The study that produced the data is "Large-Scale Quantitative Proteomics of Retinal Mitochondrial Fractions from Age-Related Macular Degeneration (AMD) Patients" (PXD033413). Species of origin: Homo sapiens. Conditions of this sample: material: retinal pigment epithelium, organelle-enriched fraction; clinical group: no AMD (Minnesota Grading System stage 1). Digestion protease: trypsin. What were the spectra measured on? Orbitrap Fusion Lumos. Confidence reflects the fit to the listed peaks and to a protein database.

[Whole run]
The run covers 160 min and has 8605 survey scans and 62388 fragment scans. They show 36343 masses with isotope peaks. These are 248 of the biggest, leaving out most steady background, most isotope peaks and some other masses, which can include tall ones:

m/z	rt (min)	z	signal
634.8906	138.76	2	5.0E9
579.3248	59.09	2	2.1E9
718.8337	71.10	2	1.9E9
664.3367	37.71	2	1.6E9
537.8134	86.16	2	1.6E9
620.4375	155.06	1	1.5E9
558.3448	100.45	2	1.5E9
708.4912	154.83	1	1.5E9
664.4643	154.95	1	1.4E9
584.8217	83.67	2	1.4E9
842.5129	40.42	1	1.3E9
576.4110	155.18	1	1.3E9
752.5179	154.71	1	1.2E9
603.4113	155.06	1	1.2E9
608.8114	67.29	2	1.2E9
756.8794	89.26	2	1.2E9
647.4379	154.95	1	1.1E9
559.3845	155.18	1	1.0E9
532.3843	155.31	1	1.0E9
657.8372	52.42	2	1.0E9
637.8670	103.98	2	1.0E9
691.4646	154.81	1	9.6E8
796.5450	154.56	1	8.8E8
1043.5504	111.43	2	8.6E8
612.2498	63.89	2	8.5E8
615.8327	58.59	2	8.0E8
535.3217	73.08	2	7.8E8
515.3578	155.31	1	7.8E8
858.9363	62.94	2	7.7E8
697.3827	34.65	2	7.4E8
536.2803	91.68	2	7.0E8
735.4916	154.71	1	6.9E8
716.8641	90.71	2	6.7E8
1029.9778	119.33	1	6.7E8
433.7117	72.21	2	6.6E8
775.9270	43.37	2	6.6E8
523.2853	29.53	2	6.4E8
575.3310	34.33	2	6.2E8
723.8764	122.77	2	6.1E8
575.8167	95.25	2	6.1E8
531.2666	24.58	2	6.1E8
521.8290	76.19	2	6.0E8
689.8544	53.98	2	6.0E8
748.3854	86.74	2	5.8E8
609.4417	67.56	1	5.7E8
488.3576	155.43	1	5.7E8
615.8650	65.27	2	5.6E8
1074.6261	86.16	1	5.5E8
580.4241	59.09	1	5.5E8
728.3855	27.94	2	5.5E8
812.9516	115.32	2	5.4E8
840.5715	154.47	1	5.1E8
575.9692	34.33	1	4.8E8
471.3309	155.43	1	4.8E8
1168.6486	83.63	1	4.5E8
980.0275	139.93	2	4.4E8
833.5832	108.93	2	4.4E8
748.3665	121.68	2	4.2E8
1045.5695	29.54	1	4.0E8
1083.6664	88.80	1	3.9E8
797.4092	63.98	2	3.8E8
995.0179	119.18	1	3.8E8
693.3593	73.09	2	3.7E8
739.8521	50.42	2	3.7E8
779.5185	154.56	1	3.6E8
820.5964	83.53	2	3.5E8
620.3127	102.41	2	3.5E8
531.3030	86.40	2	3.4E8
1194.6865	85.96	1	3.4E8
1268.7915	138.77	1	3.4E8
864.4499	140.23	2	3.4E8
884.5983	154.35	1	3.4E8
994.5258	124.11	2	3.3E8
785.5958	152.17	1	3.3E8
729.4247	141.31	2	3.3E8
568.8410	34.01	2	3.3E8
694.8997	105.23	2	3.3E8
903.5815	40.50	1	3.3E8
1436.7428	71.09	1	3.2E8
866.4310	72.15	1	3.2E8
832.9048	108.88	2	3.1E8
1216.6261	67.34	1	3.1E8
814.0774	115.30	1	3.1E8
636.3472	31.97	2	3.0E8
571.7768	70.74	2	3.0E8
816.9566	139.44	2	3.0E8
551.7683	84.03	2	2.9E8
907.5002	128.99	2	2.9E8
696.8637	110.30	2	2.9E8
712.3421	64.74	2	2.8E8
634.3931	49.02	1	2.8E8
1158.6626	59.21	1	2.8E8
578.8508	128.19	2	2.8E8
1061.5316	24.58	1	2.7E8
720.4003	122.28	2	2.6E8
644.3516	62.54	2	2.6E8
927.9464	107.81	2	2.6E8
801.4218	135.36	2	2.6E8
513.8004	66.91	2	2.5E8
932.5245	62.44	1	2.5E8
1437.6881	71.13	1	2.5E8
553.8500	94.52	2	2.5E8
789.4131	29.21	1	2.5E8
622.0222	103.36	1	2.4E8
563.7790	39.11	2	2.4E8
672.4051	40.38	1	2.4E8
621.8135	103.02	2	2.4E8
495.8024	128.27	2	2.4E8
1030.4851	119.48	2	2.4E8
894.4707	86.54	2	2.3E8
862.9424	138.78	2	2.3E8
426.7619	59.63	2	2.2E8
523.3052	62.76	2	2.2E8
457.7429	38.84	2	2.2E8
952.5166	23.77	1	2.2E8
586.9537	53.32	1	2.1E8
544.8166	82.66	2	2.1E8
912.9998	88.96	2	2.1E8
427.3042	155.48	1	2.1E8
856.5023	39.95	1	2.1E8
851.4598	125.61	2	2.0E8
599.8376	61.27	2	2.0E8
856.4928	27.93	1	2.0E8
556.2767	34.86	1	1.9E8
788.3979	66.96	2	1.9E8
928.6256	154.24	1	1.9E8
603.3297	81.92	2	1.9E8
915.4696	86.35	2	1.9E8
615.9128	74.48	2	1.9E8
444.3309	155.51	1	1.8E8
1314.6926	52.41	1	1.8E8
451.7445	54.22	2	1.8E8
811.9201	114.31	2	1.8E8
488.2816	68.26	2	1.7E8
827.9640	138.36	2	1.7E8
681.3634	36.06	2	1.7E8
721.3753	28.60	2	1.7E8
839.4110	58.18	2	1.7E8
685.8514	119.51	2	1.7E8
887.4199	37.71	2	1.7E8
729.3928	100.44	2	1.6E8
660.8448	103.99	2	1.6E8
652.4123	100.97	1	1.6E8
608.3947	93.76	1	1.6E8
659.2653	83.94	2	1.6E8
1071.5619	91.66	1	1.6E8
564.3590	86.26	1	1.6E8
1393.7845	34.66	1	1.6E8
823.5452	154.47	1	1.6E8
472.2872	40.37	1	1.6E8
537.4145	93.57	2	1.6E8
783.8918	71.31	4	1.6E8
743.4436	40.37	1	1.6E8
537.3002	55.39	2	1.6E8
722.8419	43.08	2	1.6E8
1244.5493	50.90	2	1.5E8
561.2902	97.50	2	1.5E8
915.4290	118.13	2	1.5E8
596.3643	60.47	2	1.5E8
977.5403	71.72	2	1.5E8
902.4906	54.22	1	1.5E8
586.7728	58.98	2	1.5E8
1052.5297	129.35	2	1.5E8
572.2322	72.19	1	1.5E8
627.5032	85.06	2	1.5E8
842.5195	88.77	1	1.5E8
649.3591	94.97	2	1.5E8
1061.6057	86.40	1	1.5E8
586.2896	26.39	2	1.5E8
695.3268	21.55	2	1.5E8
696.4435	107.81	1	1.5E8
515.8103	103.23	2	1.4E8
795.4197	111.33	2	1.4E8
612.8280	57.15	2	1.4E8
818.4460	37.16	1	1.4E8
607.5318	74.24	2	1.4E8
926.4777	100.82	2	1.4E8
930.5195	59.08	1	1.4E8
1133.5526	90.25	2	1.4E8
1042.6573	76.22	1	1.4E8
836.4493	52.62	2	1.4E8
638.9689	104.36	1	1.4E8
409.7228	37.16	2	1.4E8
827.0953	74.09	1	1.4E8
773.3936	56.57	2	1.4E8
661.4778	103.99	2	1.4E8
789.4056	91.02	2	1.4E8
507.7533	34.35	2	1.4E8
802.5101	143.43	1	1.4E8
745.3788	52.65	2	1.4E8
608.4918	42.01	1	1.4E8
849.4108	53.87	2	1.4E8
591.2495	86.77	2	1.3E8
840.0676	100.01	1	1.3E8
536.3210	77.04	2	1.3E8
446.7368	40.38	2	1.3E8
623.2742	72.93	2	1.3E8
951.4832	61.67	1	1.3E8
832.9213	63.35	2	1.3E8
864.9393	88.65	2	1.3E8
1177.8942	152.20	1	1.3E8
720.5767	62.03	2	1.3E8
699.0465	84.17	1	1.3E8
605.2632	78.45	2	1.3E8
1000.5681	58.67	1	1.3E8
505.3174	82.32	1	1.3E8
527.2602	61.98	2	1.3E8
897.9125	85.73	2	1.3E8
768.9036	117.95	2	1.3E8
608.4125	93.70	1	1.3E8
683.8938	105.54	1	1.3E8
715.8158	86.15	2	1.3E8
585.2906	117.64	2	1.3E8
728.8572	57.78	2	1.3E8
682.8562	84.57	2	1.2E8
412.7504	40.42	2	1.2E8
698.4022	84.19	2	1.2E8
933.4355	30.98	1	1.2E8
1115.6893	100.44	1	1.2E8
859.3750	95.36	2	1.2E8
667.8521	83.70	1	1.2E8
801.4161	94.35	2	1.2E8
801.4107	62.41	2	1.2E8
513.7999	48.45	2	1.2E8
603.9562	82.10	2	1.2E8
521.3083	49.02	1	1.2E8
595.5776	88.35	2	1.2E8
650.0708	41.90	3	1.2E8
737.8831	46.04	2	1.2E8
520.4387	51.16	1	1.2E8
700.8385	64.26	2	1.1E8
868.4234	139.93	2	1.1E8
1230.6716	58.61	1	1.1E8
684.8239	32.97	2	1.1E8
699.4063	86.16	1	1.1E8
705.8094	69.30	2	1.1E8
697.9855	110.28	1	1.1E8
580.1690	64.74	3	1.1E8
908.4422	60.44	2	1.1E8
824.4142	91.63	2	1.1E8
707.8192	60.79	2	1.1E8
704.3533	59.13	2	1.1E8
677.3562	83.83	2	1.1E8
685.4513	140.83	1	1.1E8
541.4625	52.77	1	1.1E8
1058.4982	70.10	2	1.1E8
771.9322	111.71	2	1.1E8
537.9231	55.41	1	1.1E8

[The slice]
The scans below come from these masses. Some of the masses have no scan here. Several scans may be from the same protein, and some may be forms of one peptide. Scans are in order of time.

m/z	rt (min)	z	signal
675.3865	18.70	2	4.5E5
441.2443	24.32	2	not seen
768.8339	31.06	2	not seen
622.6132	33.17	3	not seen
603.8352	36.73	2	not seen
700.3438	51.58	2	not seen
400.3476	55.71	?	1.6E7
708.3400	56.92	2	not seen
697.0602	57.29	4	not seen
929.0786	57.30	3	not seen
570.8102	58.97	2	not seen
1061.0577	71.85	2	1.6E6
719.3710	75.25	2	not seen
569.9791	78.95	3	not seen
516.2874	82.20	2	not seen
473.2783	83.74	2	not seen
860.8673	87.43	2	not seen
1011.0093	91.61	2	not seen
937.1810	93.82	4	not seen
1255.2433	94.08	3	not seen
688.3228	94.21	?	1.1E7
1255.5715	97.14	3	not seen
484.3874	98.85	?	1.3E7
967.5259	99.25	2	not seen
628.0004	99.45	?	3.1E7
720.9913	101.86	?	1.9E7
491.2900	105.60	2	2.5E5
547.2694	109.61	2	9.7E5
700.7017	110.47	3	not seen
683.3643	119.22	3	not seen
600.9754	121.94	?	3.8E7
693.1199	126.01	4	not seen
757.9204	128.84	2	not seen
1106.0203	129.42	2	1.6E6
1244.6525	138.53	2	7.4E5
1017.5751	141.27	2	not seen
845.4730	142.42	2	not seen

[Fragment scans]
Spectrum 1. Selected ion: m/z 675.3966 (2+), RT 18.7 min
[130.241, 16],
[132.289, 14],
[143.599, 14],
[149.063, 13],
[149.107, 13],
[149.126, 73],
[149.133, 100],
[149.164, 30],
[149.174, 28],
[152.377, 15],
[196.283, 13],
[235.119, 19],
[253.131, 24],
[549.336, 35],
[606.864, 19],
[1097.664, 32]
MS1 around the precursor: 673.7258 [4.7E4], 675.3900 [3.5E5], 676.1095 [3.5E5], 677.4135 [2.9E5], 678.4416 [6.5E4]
What it could be: {"ALRAHLLETTPK": "toss-up, 45%"}
Peak annotations: b_5 = 549.336

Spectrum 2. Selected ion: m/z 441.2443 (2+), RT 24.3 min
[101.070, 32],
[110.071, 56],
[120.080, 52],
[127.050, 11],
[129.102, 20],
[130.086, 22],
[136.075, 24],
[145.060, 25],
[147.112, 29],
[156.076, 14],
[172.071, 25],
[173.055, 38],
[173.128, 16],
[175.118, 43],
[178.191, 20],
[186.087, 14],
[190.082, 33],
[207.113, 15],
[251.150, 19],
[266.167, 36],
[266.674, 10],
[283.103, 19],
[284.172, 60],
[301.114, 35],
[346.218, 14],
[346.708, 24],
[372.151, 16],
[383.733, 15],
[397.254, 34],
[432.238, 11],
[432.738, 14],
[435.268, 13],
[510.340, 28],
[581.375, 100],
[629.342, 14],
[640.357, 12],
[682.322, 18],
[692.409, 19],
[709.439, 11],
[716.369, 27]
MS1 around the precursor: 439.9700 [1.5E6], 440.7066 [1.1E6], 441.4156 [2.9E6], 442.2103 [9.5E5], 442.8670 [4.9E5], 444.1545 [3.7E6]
What it could be: {"DGQALLHK": "near certain, 99%"}
Peak annotations: y_1 = 147.112; y_2 = 284.172; y_3 = 397.254; y_4 = 510.340; y_5 = 581.375; y_6 = 709.439; y_7++ = 383.733; b_2 = 173.055; b_3 = 301.114; b_4 = 372.151; y_1-H2O = 129.102; y_1-NH3 = 130.086; y_6-NH3 = 692.409; y_6-NH3++ = 346.708; b_3-H2O = 283.103; a_2 = 145.060; p-H2O++ = 432.238; p-NH3++ = 432.738; internal GQ = 186.087; internal LH = 251.150; internal ALLH = 435.268; imm Q = 101.070; imm H = 110.071

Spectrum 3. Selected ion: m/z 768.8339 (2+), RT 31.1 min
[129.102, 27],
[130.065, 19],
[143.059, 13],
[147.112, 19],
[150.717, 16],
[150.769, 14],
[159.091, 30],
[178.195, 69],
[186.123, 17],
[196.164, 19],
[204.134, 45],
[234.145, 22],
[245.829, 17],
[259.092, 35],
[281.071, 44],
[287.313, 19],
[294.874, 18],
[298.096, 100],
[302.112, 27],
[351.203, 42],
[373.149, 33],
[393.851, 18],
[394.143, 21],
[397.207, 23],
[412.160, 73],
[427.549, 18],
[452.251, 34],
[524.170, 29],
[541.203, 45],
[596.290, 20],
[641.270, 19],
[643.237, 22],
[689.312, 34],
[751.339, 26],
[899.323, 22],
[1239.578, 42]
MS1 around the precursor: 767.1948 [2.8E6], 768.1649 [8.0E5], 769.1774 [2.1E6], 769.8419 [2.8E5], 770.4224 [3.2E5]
What it could be: {"C(+57.02)HGSGGSQQWTFGK": "very likely, 90%"}
Peak annotations: y_1 = 147.112; y_2 = 204.134; y_3 = 351.203; y_4 = 452.251; y_12 = 1239.578; b_2 = 298.096; b_7 = 643.237; y_1-H2O = 129.102; y_2-H2O = 186.123; imm W = 159.091

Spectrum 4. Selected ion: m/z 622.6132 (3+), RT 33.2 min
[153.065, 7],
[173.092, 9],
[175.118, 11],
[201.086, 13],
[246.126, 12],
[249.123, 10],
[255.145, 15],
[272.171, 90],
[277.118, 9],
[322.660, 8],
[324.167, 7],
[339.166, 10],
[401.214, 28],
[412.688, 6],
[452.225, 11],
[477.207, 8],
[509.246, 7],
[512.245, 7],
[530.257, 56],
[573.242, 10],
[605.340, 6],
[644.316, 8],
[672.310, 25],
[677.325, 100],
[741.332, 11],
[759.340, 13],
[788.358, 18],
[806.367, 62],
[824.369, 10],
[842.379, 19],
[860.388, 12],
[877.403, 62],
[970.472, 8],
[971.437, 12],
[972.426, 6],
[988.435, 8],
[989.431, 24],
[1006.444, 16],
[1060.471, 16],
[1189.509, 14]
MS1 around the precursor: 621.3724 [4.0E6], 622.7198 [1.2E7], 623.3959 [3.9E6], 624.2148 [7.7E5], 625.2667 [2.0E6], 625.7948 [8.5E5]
What it could be: {"VSHQGYSTEAEFEEPR": "near certain, 99%"}
Peak annotations: y_1 = 175.118; y_2 = 272.171; y_3 = 401.214; y_4 = 530.257; y_5 = 677.325; y_5++ = 339.166; y_6 = 806.367; y_7 = 877.403; y_8 = 1006.444; b_3 = 324.167; b_4 = 452.225; b_5 = 509.246; b_6 = 672.310; b_7 = 759.340; b_8 = 860.388; b_9 = 989.431; b_10 = 1060.471; b_11 = 1189.509; y_2-NH3 = 255.145; y_4-H2O = 512.245; y_6-H2O = 788.358; y_8-H2O = 988.435; b_7-H2O = 741.332; b_8-H2O = 842.379; a_6 = 644.316; internal EA-CO = 173.092; internal EA = 201.086; internal EF-CO = 249.123; internal EF = 277.118

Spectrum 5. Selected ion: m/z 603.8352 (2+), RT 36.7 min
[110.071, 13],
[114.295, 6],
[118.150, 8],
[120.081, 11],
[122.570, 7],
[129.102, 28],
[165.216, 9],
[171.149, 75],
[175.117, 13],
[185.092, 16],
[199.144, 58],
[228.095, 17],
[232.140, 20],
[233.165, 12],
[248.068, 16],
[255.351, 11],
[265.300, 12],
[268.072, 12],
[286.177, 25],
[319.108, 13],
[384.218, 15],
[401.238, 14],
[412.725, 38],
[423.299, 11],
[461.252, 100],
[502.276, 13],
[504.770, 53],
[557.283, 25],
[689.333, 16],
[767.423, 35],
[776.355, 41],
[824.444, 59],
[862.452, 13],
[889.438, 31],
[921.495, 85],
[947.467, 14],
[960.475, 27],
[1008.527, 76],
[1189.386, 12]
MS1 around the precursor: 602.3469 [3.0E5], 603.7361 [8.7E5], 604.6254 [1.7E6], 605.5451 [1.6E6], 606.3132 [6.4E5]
What it could be: {"VVSPGPLHC(+57.02)LK": "near certain, 99%"}
Peak annotations: y_4 = 557.283; y_6 = 767.423; y_6++ = 384.218; y_7 = 824.444; y_7++ = 412.725; y_8 = 921.495; y_8++ = 461.252; y_9 = 1008.527; y_9++ = 504.770; b_2 = 199.144; b_3 = 286.177; b_9 = 947.467; y_1-H2O = 129.102; a_2 = 171.149; internal SP = 185.092; internal PGPLH = 502.276; imm H = 110.071
Probable co-eluting peptide: SC(+57.02)AISYTSYR/2 at m/z 604.27, with y_1 = 175.117; b_2 = 248.068; b_3 = 319.108; y_6 = 776.355; y_7 = 889.438; y_8 = 960.475

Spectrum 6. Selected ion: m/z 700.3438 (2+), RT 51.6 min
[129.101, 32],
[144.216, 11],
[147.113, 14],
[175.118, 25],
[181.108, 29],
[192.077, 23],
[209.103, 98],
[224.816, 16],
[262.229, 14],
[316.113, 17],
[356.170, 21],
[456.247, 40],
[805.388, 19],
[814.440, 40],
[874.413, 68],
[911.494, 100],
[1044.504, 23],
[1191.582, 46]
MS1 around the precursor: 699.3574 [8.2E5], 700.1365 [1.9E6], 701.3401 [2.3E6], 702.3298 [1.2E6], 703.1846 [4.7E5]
What it could be: {"AHFGLPSVEAEDK": "very likely, 90%"}
Peak annotations: y_1 = 147.113; y_8 = 874.413; y_11 = 1191.582; b_2 = 209.103; b_3 = 356.170; y_1-H2O = 129.101; a_2 = 181.108; internal AED = 316.113

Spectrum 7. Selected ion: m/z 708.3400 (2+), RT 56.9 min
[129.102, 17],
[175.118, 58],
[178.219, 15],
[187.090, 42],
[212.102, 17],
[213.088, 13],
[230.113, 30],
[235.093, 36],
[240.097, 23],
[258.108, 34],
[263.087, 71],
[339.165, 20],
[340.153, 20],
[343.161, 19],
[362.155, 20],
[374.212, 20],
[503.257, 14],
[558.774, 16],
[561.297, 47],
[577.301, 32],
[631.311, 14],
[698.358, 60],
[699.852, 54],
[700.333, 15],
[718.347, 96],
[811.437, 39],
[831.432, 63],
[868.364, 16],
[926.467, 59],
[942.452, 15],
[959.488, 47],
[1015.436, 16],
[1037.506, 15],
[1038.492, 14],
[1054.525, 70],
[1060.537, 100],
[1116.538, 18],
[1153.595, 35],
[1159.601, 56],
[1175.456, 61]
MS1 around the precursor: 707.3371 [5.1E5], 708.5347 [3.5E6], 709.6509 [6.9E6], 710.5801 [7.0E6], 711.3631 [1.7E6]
What it could be: {"MMVQDLHSALDR": "near certain, 99%"}
Peak annotations: y_1 = 175.118; y_5 = 561.297; y_6 = 698.358; y_7 = 811.437; y_8 = 926.467; y_9 = 1054.525; y_10 = 1153.595; y_10++ = 577.301; b_2 = 263.087; b_3 = 362.155; y_9-NH3 = 1037.506; a_2 = 235.093; internal VQD = 343.161

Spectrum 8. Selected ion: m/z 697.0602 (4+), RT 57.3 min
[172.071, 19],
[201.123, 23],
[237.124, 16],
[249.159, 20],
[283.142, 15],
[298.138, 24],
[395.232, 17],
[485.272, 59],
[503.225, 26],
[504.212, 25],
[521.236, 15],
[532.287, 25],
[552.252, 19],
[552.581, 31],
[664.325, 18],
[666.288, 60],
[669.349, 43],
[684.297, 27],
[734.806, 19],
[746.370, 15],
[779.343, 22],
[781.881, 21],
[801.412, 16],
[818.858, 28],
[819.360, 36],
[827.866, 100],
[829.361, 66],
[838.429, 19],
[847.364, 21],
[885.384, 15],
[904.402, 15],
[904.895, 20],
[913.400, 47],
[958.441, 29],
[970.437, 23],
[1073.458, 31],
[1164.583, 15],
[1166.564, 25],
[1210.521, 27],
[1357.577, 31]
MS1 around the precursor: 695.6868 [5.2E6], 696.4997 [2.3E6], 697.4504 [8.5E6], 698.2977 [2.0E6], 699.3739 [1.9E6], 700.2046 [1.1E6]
What it could be: {"QATYGYYLGNPAEFHDSSDHHTFK": "near certain, 99%"}
Peak annotations: y_3 = 395.232; y_4 = 532.287; y_5 = 669.349; y_8 = 958.441; y_9 = 1073.458; y_10 = 1210.521; y_11 = 1357.577; y_13++ = 779.343; y_14++ = 827.866; y_14+++ = 552.252; y_16++ = 913.400; b_5 = 521.236; b_6 = 684.297; b_7 = 847.364; y_12-H2O++ = 734.806; y_14-H2O++ = 818.858; y_14-NH3++ = 819.360; y_16-H2O++ = 904.402; y_16-NH3++ = 904.895; b_3-H2O = 283.142; b_5-H2O = 503.225; b_5-NH3 = 504.212; b_6-H2O = 666.288; b_7-H2O = 829.361; internal GN = 172.071; internal PAE = 298.138

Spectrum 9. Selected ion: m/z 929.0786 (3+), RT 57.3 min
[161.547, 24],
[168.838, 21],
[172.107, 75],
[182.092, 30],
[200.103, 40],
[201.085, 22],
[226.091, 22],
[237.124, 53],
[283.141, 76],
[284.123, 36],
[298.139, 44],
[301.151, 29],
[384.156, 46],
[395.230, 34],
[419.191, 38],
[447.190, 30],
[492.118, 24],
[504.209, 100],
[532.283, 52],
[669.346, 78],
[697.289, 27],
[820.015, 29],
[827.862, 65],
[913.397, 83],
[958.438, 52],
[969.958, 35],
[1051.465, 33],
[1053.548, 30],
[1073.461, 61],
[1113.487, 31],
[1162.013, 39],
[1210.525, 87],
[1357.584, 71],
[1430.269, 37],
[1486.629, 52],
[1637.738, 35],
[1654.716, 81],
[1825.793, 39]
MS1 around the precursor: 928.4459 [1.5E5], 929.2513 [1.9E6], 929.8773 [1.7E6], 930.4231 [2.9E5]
The same neutral mass as scan 8, at another charge and at about the same time. Recurring here: scan 8's y_4, y_5, y_8, y_9, y_10, y_11, y_14++ and y_16++.
What it could be: {"QATYGYYLGNPAEFHDSSDHHTFK": "near certain, 99%"}
Peak annotations: y_3 = 395.230; y_4 = 532.283; y_5 = 669.346; y_8 = 958.438; y_9 = 1073.461; y_10 = 1210.525; y_11 = 1357.584; y_12 = 1486.629; y_14 = 1654.716; y_14++ = 827.862; y_16 = 1825.793; y_16++ = 913.397; y_17++ = 969.958; y_18++ = 1051.465; b_2 = 200.103; b_3 = 301.151; b_2-H2O = 182.092; b_3-H2O = 283.141; b_3-NH3 = 284.123; b_4-NH3 = 447.190; b_5-NH3 = 504.209; b_10-H2O = 1113.487; a_2 = 172.107; internal AE = 201.085; internal PAE = 298.139; internal YGY = 384.156; internal PAEFHD = 697.289

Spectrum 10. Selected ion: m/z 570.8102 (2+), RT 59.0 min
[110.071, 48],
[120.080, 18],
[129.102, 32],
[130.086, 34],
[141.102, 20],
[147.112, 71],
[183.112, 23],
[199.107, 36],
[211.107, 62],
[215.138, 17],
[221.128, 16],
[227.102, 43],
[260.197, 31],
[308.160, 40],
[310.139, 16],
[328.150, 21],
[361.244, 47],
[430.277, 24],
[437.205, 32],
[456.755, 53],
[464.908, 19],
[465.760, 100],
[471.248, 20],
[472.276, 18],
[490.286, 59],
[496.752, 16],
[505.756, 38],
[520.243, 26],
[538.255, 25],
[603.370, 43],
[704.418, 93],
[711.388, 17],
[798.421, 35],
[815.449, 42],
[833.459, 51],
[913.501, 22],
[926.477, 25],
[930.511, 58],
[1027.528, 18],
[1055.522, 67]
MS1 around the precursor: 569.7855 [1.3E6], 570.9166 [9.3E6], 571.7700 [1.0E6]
What it could be: {"IN(-17.03)PETLETIK": "likely, 75%"}
Peak annotations: y_1 = 147.112; y_2 = 260.197; y_3 = 361.244; y_4 = 490.286; y_5 = 603.370; y_6 = 704.418; y_7 = 833.459; y_8 = 930.511; y_8++ = 465.760; y_9 = 1027.528; b_2 = 211.107; b_3 = 308.160; b_4 = 437.205; b_5 = 538.255; y_1-H2O = 129.102; y_1-NH3 = 130.086; y_4-H2O = 472.276; y_7-H2O = 815.449; y_8-H2O++ = 456.755; y_9-NH3++ = 505.756; b_5-H2O = 520.243; a_2 = 183.112; internal PE-CO = 199.107; internal TL = 215.138; internal PE = 227.102; internal PET-H2O = 310.139; internal PET = 328.150

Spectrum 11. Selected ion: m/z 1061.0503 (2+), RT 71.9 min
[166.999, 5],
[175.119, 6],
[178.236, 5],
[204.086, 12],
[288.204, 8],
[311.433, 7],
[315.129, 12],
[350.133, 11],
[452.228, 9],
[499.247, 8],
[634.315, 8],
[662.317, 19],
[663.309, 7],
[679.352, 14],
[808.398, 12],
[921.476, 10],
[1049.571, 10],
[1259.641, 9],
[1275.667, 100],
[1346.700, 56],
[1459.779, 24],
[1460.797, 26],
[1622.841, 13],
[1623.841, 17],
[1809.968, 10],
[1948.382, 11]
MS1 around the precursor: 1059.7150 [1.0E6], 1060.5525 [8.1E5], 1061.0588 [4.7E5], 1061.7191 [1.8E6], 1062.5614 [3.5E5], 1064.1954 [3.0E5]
What it could be: {"LAQGEYIAPEKIENIYNR": "near certain, 99%"}
Peak annotations: y_1 = 175.119; y_3 = 452.228; y_5 = 679.352; y_6 = 808.398; y_7 = 921.476; y_8 = 1049.571; y_10 = 1275.667; y_11 = 1346.700; y_12 = 1459.779; y_13 = 1622.841; b_5 = 499.247; b_6 = 662.317; a_6 = 634.315; internal QGE = 315.129; internal GEY = 350.133; y_13 13C = 1623.841

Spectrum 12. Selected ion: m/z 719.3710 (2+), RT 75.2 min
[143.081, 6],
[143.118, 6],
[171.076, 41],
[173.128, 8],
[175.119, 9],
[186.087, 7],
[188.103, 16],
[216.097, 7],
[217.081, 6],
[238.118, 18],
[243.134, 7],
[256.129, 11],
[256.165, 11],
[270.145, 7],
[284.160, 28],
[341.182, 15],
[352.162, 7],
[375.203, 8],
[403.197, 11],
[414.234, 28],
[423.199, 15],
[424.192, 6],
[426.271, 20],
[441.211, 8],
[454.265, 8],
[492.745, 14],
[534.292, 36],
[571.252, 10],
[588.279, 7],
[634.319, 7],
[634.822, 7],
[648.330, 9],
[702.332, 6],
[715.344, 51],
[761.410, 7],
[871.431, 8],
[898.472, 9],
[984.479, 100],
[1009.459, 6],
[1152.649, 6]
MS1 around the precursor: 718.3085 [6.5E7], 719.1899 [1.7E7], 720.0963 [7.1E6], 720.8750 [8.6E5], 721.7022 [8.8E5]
What it could be: {"GLP(+15.99)GLP(+15.99)GVPGM(+15.99)P(+15.99)GPK": "toss-up, 55%", "GLP(+15.99)GLP(+15.99)GVP(+15.99)GMP(+15.99)GPK": "long shot, 10%", "GLP(+15.99)GLP(+15.99)GVPGM(+15.99)PGP(+15.99)K": "long shot, 5%"}
Peak annotations (top candidate): y_4 = 414.234; y_7 = 715.344; y_9 = 871.431; y_10 = 984.479; y_10++ = 492.745; y_13++ = 634.319; b_3 = 284.160; b_4 = 341.182; b_5 = 454.265; a_2 = 143.118; a_3 = 256.165; a_5 = 426.271; internal P(+15.99)G-CO = 143.081; internal P(+15.99)G = 171.076; internal P(+15.99)GV = 270.145; internal P(+15.99)GVPGM(+15.99) = 571.252; y_13++ 13C = 634.822

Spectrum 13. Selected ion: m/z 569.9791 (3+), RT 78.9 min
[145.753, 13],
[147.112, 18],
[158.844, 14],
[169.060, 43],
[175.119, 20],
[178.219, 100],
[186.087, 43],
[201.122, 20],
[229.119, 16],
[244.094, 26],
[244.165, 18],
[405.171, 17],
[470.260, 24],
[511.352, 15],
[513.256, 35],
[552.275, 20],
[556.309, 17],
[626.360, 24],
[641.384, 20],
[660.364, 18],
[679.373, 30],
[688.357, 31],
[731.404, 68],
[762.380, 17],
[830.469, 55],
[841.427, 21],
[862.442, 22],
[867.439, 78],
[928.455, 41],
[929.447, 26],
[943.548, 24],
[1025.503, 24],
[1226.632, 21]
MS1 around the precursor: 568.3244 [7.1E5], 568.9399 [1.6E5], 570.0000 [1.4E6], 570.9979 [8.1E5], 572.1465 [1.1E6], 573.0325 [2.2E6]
What it could be: no peptide assigned

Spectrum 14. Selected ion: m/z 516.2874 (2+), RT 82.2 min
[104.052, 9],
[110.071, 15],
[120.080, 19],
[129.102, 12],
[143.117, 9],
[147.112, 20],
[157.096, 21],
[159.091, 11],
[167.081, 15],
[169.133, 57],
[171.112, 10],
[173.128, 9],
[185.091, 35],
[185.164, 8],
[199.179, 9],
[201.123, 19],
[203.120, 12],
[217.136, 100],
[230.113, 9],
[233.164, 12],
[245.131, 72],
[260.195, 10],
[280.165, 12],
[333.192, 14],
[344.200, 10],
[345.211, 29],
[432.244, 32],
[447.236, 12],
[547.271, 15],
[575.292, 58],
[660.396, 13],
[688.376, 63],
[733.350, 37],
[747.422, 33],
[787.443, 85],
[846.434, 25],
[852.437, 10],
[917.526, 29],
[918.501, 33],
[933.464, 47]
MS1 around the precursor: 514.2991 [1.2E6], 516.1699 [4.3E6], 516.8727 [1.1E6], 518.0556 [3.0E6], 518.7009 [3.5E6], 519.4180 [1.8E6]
What it could be: {"IMVLGANWK": "near certain, 99%"}
Peak annotations: y_1 = 147.112; y_2 = 333.192; y_3 = 447.236; y_5 = 575.292; y_6 = 688.376; y_7 = 787.443; b_2 = 245.131; b_3 = 344.200; y_1-H2O = 129.102; a_2 = 217.136; internal LG-CO = 143.117; internal LG = 171.112; imm M = 104.052; imm W = 159.091

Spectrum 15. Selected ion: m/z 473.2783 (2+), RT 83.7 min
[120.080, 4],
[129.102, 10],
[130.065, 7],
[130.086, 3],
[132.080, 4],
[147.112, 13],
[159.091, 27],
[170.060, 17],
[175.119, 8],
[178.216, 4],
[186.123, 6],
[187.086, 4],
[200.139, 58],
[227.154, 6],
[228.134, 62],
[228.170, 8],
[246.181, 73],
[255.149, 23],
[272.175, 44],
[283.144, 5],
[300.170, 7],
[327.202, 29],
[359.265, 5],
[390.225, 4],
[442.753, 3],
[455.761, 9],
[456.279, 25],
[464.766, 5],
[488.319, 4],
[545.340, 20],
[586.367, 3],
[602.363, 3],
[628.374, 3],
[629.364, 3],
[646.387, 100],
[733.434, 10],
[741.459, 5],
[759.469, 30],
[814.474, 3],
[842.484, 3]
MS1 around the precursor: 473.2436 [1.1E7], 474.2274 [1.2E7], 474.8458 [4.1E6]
What it could be: {"WLTGSLLR": "near certain, 99%"}
Peak annotations: y_1 = 175.119; y_4 = 488.319; y_5 = 545.340; y_6 = 646.387; y_7 = 759.469; b_2 = 300.170; y_6-H2O = 628.374; y_6-NH3 = 629.364; y_7-H2O = 741.459; a_2 = 272.175; p-NH3++ = 464.766; imm W = 159.091

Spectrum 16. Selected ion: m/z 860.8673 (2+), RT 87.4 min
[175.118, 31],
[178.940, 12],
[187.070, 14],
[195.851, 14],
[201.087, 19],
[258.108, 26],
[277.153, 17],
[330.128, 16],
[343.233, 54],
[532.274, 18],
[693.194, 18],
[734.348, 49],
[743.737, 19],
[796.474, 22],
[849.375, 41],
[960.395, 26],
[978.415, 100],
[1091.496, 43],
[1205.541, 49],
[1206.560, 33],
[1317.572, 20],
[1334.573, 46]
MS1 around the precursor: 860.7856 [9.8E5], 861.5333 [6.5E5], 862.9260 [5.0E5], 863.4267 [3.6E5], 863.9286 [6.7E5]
What it could be: {"ADAEENLEDAMEEVR": "near certain, 99%"}
Peak annotations: y_1 = 175.118; y_4 = 532.274; y_6 = 734.348; y_7 = 849.375; y_8 = 978.415; y_9 = 1091.496; y_10 = 1205.541; y_11 = 1334.573; b_2 = 187.070; b_3 = 258.108; y_8-H2O = 960.395; y_11-NH3 = 1317.572; internal AE = 201.087; internal AEE = 330.128

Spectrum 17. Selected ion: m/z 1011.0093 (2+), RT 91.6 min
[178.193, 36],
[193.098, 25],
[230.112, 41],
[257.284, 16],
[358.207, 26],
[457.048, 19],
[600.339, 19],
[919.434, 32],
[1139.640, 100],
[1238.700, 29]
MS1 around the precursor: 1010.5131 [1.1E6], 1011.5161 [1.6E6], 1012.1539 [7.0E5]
What it could be: {"ITLHVFWELNYDFLPN": "toss-up, 60%"}
Peak annotations: y_2 = 230.112; b_9 = 1139.640

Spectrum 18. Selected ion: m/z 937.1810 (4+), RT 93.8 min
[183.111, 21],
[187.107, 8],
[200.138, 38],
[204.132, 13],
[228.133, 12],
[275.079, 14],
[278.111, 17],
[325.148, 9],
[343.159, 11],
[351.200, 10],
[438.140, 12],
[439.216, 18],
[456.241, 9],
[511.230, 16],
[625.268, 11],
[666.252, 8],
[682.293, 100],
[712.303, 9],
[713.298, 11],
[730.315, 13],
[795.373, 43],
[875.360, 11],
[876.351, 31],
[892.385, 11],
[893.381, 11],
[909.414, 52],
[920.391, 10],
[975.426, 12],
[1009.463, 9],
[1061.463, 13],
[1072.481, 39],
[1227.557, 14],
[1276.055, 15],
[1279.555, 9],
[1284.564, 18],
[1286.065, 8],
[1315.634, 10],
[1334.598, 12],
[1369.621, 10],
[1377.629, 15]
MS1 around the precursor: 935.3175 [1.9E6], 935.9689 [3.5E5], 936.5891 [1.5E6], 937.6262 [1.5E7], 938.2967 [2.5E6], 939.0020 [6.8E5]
What it could be: {"QVDLC(+57.02)NYVSVNGATAHPHIEND(-18.01)GTVYNIGNC(+57.02)FGK": "long shot, 15%", "QVDLC(+57.02)NYVSVNGATAHPHIENDGT(-18.01)VYNIGNC(+57.02)FGK": "long shot, 10%", "QVDLC(+57.02)NYVSVNGAT(-18.01)AHPHIENDGTVYNIGNC(+57.02)FGK": "long shot, 10%"}
Peak annotations (top candidate): y_2 = 204.132; y_3 = 351.200; y_4 = 511.230; y_5 = 625.268; y_6 = 682.293; y_7 = 795.373; y_8 = 909.414; y_9 = 1072.481; y_23++ = 1227.557; y_26++ = 1377.629; b_2 = 228.133; b_3 = 343.159; b_4 = 456.241; b_6 = 730.315; b_7 = 893.381; y_2-NH3 = 187.107; y_8-NH3 = 892.385; y_24-NH3++ = 1276.055; b_3-H2O = 325.148; b_4-NH3 = 439.216; b_6-H2O = 712.303; b_7-H2O = 875.360; b_7-NH3 = 876.351; b_8-NH3 = 975.426; b_9-H2O = 1061.463; b_24-NH3++ = 1279.555; a_2 = 200.138; internal C(+57.02)N = 275.079; internal NY = 278.111; internal C(+57.02)NY = 438.140

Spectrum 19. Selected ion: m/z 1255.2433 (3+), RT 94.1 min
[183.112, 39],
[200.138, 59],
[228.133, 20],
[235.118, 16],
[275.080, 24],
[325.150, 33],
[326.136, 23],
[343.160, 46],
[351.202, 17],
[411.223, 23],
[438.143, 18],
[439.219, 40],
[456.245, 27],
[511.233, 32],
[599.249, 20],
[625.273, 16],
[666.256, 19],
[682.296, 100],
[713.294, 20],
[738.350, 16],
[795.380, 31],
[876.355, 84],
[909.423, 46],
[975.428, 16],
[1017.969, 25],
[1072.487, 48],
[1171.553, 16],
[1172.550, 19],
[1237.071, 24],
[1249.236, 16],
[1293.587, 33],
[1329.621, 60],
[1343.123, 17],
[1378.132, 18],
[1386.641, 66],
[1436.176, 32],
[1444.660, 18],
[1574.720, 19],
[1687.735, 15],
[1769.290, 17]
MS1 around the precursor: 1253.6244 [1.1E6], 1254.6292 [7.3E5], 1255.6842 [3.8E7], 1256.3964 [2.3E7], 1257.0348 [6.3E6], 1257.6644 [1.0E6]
What it could be: {"QVDLC(+57.02)NYVSVNGATAHPHIENDGTVYNIGNC(+57.02)FGK": "near certain, 99%"}
Peak annotations: y_3 = 351.202; y_4 = 511.233; y_5 = 625.273; y_6 = 682.296; y_7 = 795.380; y_8 = 909.423; y_9 = 1072.487; y_10 = 1171.553; y_12 = 1329.621; y_13 = 1444.660; y_15 = 1687.735; y_18++ = 1017.969; y_21++ = 1172.550; y_24++ = 1293.587; y_25++ = 1343.123; y_26++ = 1386.641; y_27++ = 1436.176; y_29++ = 1574.720; b_2 = 228.133; b_3 = 343.160; b_4 = 456.245; y_26-NH3++ = 1378.132; b_3-H2O = 325.150; b_3-NH3 = 326.136; b_4-NH3 = 439.219; b_5-NH3 = 599.249; b_6-NH3 = 713.294; b_7-NH3 = 876.355; b_8-NH3 = 975.428; a_2 = 200.138; p-H2O+++ = 1249.236; internal HP = 235.118; internal C(+57.02)N = 275.080; internal C(+57.02)NY = 438.143

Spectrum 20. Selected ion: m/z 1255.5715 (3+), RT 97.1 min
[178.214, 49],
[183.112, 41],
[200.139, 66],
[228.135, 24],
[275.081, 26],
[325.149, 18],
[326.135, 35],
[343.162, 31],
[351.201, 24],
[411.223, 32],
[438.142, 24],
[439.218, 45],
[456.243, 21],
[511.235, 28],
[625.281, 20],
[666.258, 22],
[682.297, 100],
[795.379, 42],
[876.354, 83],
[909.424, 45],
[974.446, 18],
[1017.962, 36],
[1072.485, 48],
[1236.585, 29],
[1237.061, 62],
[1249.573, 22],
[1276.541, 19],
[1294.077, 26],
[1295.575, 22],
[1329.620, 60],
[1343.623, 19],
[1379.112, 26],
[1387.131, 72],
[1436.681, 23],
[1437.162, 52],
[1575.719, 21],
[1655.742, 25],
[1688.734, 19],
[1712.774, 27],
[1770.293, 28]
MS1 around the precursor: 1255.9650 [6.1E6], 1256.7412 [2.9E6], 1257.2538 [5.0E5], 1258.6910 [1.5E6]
Against scan 19, the neutral mass is about 0.98 Da heavier. Recurring here: that scan's y_4, y_5, y_6, y_7, y_8, y_9, y_12 and y_18++. Shifted by that mass, divided by the ion's charge: scan 19's y_24++ to 1294.077, y_25++ to 1343.623, y_26++ to 1387.131, y_27++ to 1436.681.
What it could be: {"QVDLC(+57.02)NYVSVN(+0.98)GATAHPHIENDGTVYNIGNC(+57.02)FGK": "very likely, 85%", "QVDLC(+57.02)NYVSVNGATAHPHIEN(+0.98)DGTVYNIGNC(+57.02)FGK": "long shot, 10%"}
Peak annotations (top candidate): y_3 = 351.201; y_4 = 511.235; y_5 = 625.281; y_6 = 682.297; y_7 = 795.379; y_8 = 909.424; y_9 = 1072.485; y_12 = 1329.620; y_18++ = 1017.962; y_23++ = 1236.585; y_24++ = 1294.077; y_25++ = 1343.623; y_26++ = 1387.131; y_27++ = 1436.681; b_2 = 228.135; b_3 = 343.162; b_4 = 456.243; b_3-H2O = 325.149; b_3-NH3 = 326.135; b_4-NH3 = 439.218; b_7-NH3 = 876.354; b_8-H2O = 974.446; b_11-NH3 = 1276.541; b_15-H2O = 1575.719; b_16-H2O = 1712.774; a_2 = 200.139; p-H2O+++ = 1249.573; internal C(+57.02)N = 275.081; internal C(+57.02)NY = 438.142

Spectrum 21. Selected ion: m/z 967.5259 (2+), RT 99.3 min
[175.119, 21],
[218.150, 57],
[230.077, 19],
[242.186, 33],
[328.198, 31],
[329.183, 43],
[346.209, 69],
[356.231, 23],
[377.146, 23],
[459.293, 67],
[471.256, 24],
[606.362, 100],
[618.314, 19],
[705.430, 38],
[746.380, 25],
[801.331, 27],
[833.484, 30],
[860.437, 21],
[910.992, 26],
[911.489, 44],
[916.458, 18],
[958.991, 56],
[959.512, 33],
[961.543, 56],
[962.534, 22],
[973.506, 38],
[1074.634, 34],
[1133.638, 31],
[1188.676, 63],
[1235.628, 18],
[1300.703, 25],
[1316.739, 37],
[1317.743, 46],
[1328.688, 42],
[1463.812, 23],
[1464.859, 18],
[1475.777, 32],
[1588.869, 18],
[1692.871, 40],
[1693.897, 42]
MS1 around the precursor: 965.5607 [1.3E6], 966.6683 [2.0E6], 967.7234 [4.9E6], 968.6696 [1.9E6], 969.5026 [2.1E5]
What it could be: {"IKNDFQNLQQVFLQAK": "near certain, 99%"}
Peak annotations: y_2 = 218.150; y_3 = 346.209; y_4 = 459.293; y_5 = 606.362; y_6 = 705.430; y_7 = 833.484; y_8 = 961.543; y_9 = 1074.634; y_10 = 1188.676; y_11 = 1316.739; y_12 = 1463.812; y_14 = 1692.871; y_15++ = 910.992; b_2 = 242.186; b_3 = 356.231; b_4 = 471.256; b_5 = 618.314; b_6 = 746.380; b_7 = 860.437; b_8 = 973.506; b_11 = 1328.688; b_12 = 1475.777; b_13 = 1588.869; y_3-H2O = 328.198; y_3-NH3 = 329.183; a_11 = 1300.703; internal ND = 230.077; internal NDF = 377.146; y_15++ 13C = 911.489; y_11 13C = 1317.743

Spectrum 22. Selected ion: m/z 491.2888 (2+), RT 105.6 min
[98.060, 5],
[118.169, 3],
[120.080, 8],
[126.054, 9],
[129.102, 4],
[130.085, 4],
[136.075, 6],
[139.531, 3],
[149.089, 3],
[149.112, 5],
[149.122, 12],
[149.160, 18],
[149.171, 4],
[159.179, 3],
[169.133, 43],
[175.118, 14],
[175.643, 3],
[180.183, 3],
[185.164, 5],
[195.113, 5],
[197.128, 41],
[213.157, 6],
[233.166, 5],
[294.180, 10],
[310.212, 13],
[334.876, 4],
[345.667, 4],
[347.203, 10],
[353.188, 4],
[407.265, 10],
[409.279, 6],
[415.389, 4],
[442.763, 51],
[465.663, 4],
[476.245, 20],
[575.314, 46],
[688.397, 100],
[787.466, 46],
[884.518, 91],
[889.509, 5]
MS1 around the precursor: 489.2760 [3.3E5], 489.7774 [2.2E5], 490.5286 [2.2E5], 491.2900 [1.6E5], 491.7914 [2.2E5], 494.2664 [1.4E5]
What it could be: {"PPVIVETAR": "near certain, 99%"}
Peak annotations: y_1 = 175.118; y_3 = 347.203; y_4 = 476.245; y_5 = 575.314; y_6 = 688.397; y_7 = 787.466; y_8 = 884.518; y_8++ = 442.763; b_2 = 195.113; b_3 = 294.180; b_4 = 407.265; internal PV-CO = 169.133; internal VI-CO = 185.164; internal PV = 197.128; internal VI = 213.157; internal PVI = 310.212; internal PVIV = 409.279

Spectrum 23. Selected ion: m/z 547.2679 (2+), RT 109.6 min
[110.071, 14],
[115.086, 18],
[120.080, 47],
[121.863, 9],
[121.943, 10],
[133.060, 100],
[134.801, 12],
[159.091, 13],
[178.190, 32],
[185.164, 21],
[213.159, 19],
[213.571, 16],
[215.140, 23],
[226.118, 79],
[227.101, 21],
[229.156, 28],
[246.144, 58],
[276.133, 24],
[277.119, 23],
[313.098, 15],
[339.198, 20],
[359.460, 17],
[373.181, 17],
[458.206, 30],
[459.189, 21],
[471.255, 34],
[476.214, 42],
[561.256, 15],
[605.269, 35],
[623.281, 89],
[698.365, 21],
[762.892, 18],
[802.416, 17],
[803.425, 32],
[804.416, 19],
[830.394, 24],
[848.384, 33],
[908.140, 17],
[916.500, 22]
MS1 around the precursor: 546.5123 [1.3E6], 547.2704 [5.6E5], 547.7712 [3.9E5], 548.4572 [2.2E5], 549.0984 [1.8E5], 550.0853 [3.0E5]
What it could be: {"QAFEFPQIN": "near certain, 98%"}
Peak annotations: y_1 = 133.060; y_2 = 246.144; y_4 = 471.255; b_4 = 476.214; b_5 = 623.281; b_7 = 848.384; b_4-H2O = 458.206; b_4-NH3 = 459.189; b_5-H2O = 605.269; internal PQ = 226.118; internal FE = 277.119; imm F = 120.080

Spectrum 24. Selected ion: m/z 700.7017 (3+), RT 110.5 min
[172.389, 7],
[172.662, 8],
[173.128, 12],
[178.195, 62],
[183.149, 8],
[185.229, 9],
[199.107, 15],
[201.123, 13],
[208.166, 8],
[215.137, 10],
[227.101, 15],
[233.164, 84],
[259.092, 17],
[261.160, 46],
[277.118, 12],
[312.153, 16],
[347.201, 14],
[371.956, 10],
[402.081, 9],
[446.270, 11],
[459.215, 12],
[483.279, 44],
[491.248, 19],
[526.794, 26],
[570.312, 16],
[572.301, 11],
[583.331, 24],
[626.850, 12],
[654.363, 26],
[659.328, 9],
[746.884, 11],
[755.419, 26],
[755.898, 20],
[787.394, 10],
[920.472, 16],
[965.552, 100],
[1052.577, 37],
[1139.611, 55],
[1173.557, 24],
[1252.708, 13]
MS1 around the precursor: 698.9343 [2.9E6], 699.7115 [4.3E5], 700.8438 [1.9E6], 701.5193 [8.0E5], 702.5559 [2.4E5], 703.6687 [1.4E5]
What it could be: {"LFETVEELSSPLTAHVTGR(+14.02)": "very likely, 85%"}
Peak annotations: y_3 = 347.201; y_4 = 446.270; y_5 = 583.331; y_6 = 654.363; y_7 = 755.419; y_9 = 965.552; y_9++ = 483.279; y_10 = 1052.577; y_10++ = 526.794; y_11 = 1139.611; y_11++ = 570.312; y_12 = 1252.708; y_12++ = 626.850; y_14++ = 755.898; y_17++ = 920.472; b_2 = 261.160; b_4 = 491.248; y_14-H2O++ = 746.884; b_5-H2O = 572.301; a_2 = 233.164; internal TV-CO = 173.128; internal TV = 201.123; internal LT = 215.137; internal EE = 259.092; internal FE = 277.118

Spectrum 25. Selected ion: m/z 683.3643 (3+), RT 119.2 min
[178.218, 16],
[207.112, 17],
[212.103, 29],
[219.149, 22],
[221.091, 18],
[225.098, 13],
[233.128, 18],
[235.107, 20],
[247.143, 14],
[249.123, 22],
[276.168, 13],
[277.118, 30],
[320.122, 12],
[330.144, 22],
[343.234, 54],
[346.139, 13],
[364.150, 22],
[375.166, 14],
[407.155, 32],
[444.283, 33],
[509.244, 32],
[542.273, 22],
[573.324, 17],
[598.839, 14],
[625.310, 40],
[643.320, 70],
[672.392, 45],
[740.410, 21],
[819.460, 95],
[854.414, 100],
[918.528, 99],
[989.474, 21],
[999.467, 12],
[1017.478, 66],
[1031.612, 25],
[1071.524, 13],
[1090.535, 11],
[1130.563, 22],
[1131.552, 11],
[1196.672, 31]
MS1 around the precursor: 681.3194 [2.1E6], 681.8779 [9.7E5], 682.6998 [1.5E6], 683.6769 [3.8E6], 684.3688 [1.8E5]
What it could be: {"HSFGLTPNYIVFVETPVK": "near certain, 99%"}
Peak annotations: y_3 = 343.234; y_4 = 444.283; y_5 = 573.324; y_6 = 672.392; y_7 = 819.460; y_8 = 918.528; y_9 = 1031.612; b_2 = 225.098; b_5 = 542.273; b_6 = 643.320; b_8 = 854.414; b_9 = 1017.478; b_9++ = 509.244; b_10 = 1130.563; b_6-H2O = 625.310; b_9-H2O = 999.467; internal SF-CO = 207.112; internal PN = 212.103; internal VF-CO = 219.149; internal SF = 235.107; internal VF = 247.143; internal PNY = 375.166

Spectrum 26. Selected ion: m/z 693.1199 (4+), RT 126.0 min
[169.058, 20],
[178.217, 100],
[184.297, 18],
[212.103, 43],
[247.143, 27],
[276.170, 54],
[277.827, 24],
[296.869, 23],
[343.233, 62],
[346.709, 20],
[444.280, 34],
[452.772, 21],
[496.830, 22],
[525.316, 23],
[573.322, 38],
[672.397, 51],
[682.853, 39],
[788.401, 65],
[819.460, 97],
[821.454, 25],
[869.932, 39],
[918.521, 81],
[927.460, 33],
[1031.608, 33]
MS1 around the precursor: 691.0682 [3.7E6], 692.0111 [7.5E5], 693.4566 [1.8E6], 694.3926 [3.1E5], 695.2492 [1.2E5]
Against scan 25, this peptide measures about 721.38 Da heavier. The peaks in common include that scan's y_3, y_4, y_5, y_6, y_7, y_8 and y_9. Moved by the same mass, divided by the ion's charge: scan 25's b_9++ to 869.932 (b_15++ here).
What it could be: {"FKPSYVHSFGLTPNYIVFVETPVK": "very likely, 90%"}
Peak annotations: y_3 = 343.233; y_4 = 444.280; y_5 = 573.322; y_6 = 672.397; y_7 = 819.460; y_8 = 918.521; y_9 = 1031.608; b_2 = 276.170; b_12++ = 682.853; b_14++ = 788.401; b_15++ = 869.932; internal PN = 212.103; internal VF = 247.143

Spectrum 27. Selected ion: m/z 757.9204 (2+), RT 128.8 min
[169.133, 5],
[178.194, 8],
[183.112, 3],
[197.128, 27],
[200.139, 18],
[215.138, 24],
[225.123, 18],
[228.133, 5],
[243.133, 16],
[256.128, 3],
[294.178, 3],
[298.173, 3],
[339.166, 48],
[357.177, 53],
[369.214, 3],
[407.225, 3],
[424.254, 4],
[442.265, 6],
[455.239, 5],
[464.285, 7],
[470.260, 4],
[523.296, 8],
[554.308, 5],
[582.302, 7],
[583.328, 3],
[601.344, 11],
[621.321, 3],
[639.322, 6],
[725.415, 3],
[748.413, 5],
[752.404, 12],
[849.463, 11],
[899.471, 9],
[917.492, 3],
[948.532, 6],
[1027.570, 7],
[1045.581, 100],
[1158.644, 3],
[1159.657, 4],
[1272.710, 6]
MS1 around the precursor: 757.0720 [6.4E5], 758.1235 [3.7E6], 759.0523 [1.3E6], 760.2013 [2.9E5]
What it could be: {"EINIPVTFHGLFK": "near certain, 99%"}
Peak annotations: y_2 = 294.178; y_4 = 464.285; y_5 = 601.344; y_6 = 748.413; y_7 = 849.463; y_8 = 948.532; y_9 = 1045.581; y_9++ = 523.296; y_11 = 1272.710; b_2 = 243.133; b_3 = 357.177; b_4 = 470.260; y_9-H2O = 1027.570; b_2-H2O = 225.123; b_3-H2O = 339.166; a_2 = 215.138; a_4 = 442.265; internal PV-CO = 169.133; internal PV = 197.128; internal IN-CO = 200.139; internal IN = 228.133; internal PVT = 298.173; internal NIPV = 424.254; internal FHGL = 455.239; internal PVTFH = 582.302; internal PVTFHG = 639.322

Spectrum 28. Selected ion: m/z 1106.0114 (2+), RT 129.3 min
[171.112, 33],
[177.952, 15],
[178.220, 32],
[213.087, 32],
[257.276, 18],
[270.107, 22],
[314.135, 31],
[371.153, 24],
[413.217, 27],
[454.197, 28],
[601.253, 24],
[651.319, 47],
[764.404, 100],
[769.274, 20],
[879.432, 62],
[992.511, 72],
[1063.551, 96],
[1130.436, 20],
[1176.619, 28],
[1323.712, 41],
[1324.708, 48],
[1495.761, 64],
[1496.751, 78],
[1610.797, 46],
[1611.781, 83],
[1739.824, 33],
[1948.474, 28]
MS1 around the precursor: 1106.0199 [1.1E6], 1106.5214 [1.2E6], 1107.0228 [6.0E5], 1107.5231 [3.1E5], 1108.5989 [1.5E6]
What it could be: {"TPDGTEN(+0.98)GDFLALDLGGTNFR": "toss-up, 40%"}
Peak annotations: y_6 = 651.319; y_7 = 764.404; y_8 = 879.432; y_9 = 992.511; y_10 = 1063.551; y_11 = 1176.619; y_12 = 1323.712; y_14 = 1495.761; y_15 = 1610.797; y_16 = 1739.824; b_3 = 314.135; b_4 = 371.153; b_6 = 601.253; b_5-H2O = 454.197; a_2 = 171.112; internal PD = 213.087; internal PDG = 270.107; y_12 13C = 1324.708; y_14 13C = 1496.751

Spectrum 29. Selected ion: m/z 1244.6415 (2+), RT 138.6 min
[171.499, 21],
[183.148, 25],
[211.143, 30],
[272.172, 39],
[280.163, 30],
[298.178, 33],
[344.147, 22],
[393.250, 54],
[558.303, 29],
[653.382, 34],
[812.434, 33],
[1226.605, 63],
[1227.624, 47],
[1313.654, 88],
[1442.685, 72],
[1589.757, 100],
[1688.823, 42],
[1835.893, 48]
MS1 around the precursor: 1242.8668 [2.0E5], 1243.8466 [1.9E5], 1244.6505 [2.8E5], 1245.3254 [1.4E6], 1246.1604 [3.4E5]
What it could be: {"IPISIEFVFESGSAQAGGNQALPR": "very likely, 90%"}
Peak annotations: y_2 = 272.172; y_8 = 812.434; y_13 = 1226.605; y_14 = 1313.654; y_15 = 1442.685; y_16 = 1589.757; y_17 = 1688.823; y_18 = 1835.893; b_2 = 211.143; b_6 = 653.382; b_4-H2O = 393.250; a_2 = 183.148

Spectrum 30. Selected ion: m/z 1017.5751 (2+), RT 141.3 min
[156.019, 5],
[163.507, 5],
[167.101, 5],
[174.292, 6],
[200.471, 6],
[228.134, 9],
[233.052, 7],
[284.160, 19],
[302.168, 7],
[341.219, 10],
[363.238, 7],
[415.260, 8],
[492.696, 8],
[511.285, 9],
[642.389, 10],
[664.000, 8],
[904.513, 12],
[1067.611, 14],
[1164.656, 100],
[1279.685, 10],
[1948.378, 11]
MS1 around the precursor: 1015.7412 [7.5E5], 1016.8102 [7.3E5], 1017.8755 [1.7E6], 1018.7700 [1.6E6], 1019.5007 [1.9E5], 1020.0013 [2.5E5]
What it could be: {"STIINLLDPPPEVSALINK": "very likely, 90%"}
Peak annotations: y_10 = 1067.611; y_11 = 1164.656; y_12 = 1279.685; b_3 = 302.168; b_4 = 415.260; b_6 = 642.389; b_3-H2O = 284.160; b_5-H2O = 511.285; internal IN = 228.134; internal IIN = 341.219

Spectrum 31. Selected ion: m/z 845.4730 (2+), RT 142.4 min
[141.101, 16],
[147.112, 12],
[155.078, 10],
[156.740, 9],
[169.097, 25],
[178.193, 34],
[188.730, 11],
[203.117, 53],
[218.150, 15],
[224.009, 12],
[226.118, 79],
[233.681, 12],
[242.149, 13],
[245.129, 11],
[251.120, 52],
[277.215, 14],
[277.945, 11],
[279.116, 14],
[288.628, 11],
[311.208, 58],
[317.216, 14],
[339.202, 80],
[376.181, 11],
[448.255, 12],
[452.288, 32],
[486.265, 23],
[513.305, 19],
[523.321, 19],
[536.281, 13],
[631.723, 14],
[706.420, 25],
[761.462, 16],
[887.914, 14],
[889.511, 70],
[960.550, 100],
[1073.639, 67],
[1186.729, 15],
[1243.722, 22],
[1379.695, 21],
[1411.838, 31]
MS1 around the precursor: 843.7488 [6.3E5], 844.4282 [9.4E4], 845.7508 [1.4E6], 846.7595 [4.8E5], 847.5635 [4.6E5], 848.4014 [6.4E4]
What it could be: {"FMPAGLIAGASLLMVAK": "near certain, 99%"}
Peak annotations: y_1 = 147.112; y_2 = 218.150; y_3 = 317.216; y_4 = 448.255; y_7 = 761.462; y_9 = 889.511; y_10 = 960.550; y_11 = 1073.639; y_12 = 1186.729; y_13 = 1243.722; y_15 = 1411.838; y_15++ = 706.420; b_2 = 279.116; a_2 = 251.120; internal PA-CO = 141.101; internal PA = 169.097; internal PAG = 226.118; internal AGL = 242.149; internal LM = 245.129; internal PAGL = 339.202; internal PAGLI = 452.288; internal PAGLIA = 523.321

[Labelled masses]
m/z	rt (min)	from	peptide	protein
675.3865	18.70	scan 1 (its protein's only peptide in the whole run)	ALRAHLLETTPK (only a guess)	TAOK2, if the peptide is right (rests on one peptide)
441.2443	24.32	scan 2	DGQALLHK	RPE65
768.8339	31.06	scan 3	C(+57.02)HGSGGSQQWTFGK	GALNT11
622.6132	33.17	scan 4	VSHQGYSTEAEFEEPR	LRPAP1
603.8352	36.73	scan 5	VVSPGPLHC(+57.02)LK	SLC25A36
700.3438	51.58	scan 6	AHFGLPSVEAEDK	AP1M1
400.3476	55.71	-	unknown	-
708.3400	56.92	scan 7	MMVQDLHSALDR	PI4KA
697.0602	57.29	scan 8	QATYGYYLGNPAEFHDSSDHHTFK	RCN1
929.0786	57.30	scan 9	QATYGYYLGNPAEFHDSSDHHTFK	RCN1
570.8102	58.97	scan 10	IN(-17.03)PETLETIK (uncertain)	RPE65, if the peptide is right
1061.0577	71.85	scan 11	LAQGEYIAPEKIENIYNR	ACSL5
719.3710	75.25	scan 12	GLP(+15.99)GLP(+15.99)GVPGM(+15.99)P(+15.99)GPK (uncertain)	COLEC12, if the peptide is right
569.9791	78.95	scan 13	unknown	-
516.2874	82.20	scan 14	IMVLGANWK	SEC14L2
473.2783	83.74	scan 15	WLTGSLLR	RPE65
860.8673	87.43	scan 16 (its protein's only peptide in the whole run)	ADAEENLEDAMEEVR	LMBRD2 (rests on one peptide)
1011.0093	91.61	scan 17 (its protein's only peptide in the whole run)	ITLHVFWELNYDFLPN (uncertain)	CYFIP1, if the peptide is right (rests on one peptide)
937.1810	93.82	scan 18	QVDLC(+57.02)NYVSVNGATAHPHIEND(-18.01)GTVYNIGNC(+57.02)FGK (only a guess)	RPE65, if the peptide is right
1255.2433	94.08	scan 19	QVDLC(+57.02)NYVSVNGATAHPHIENDGTVYNIGNC(+57.02)FGK	RPE65
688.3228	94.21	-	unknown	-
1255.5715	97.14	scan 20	QVDLC(+57.02)NYVSVN(+0.98)GATAHPHIENDGTVYNIGNC(+57.02)FGK (site uncertain)	RPE65
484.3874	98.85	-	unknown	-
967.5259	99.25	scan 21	IKNDFQNLQQVFLQAK	COLEC12
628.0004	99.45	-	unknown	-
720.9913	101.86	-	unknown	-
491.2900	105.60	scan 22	PPVIVETAR	PI4K2A
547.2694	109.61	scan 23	QAFEFPQIN	RPE65
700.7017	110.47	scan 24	LFETVEELSSPLTAHVTGR(+14.02)	RPE65
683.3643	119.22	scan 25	HSFGLTPNYIVFVETPVK	RPE65
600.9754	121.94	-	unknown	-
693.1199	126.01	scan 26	FKPSYVHSFGLTPNYIVFVETPVK	RPE65
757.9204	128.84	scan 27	EINIPVTFHGLFK	RPE65
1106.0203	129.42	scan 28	TPDGTEN(+0.98)GDFLALDLGGTNFR (only a guess)	HK1, if the peptide is right
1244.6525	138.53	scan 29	IPISIEFVFESGSAQAGGNQALPR	MOGS
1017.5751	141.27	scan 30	STIINLLDPPPEVSALINK	PI4KA
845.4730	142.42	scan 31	FMPAGLIAGASLLMVAK	TMEM14C

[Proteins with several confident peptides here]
- Scans 2, 15, 19, 20, 23, 24, 25, 26 and 27: 8 peptides of Retinoid isomerohydrolase (RPE65, Q16518). These scans cover residues 15-33, 37-44, 62-69, 165-198, 235-258, 414-422 and 519-531 of its 533 residues. Scans 10 and 18 may belong here too.
- Scans 7 and 30: 2 peptides of Phosphatidylinositol 4-kinase alpha (PI4KA, P42356). These scans cover residues 866-884 and 1172-1183 of its 2102 residues.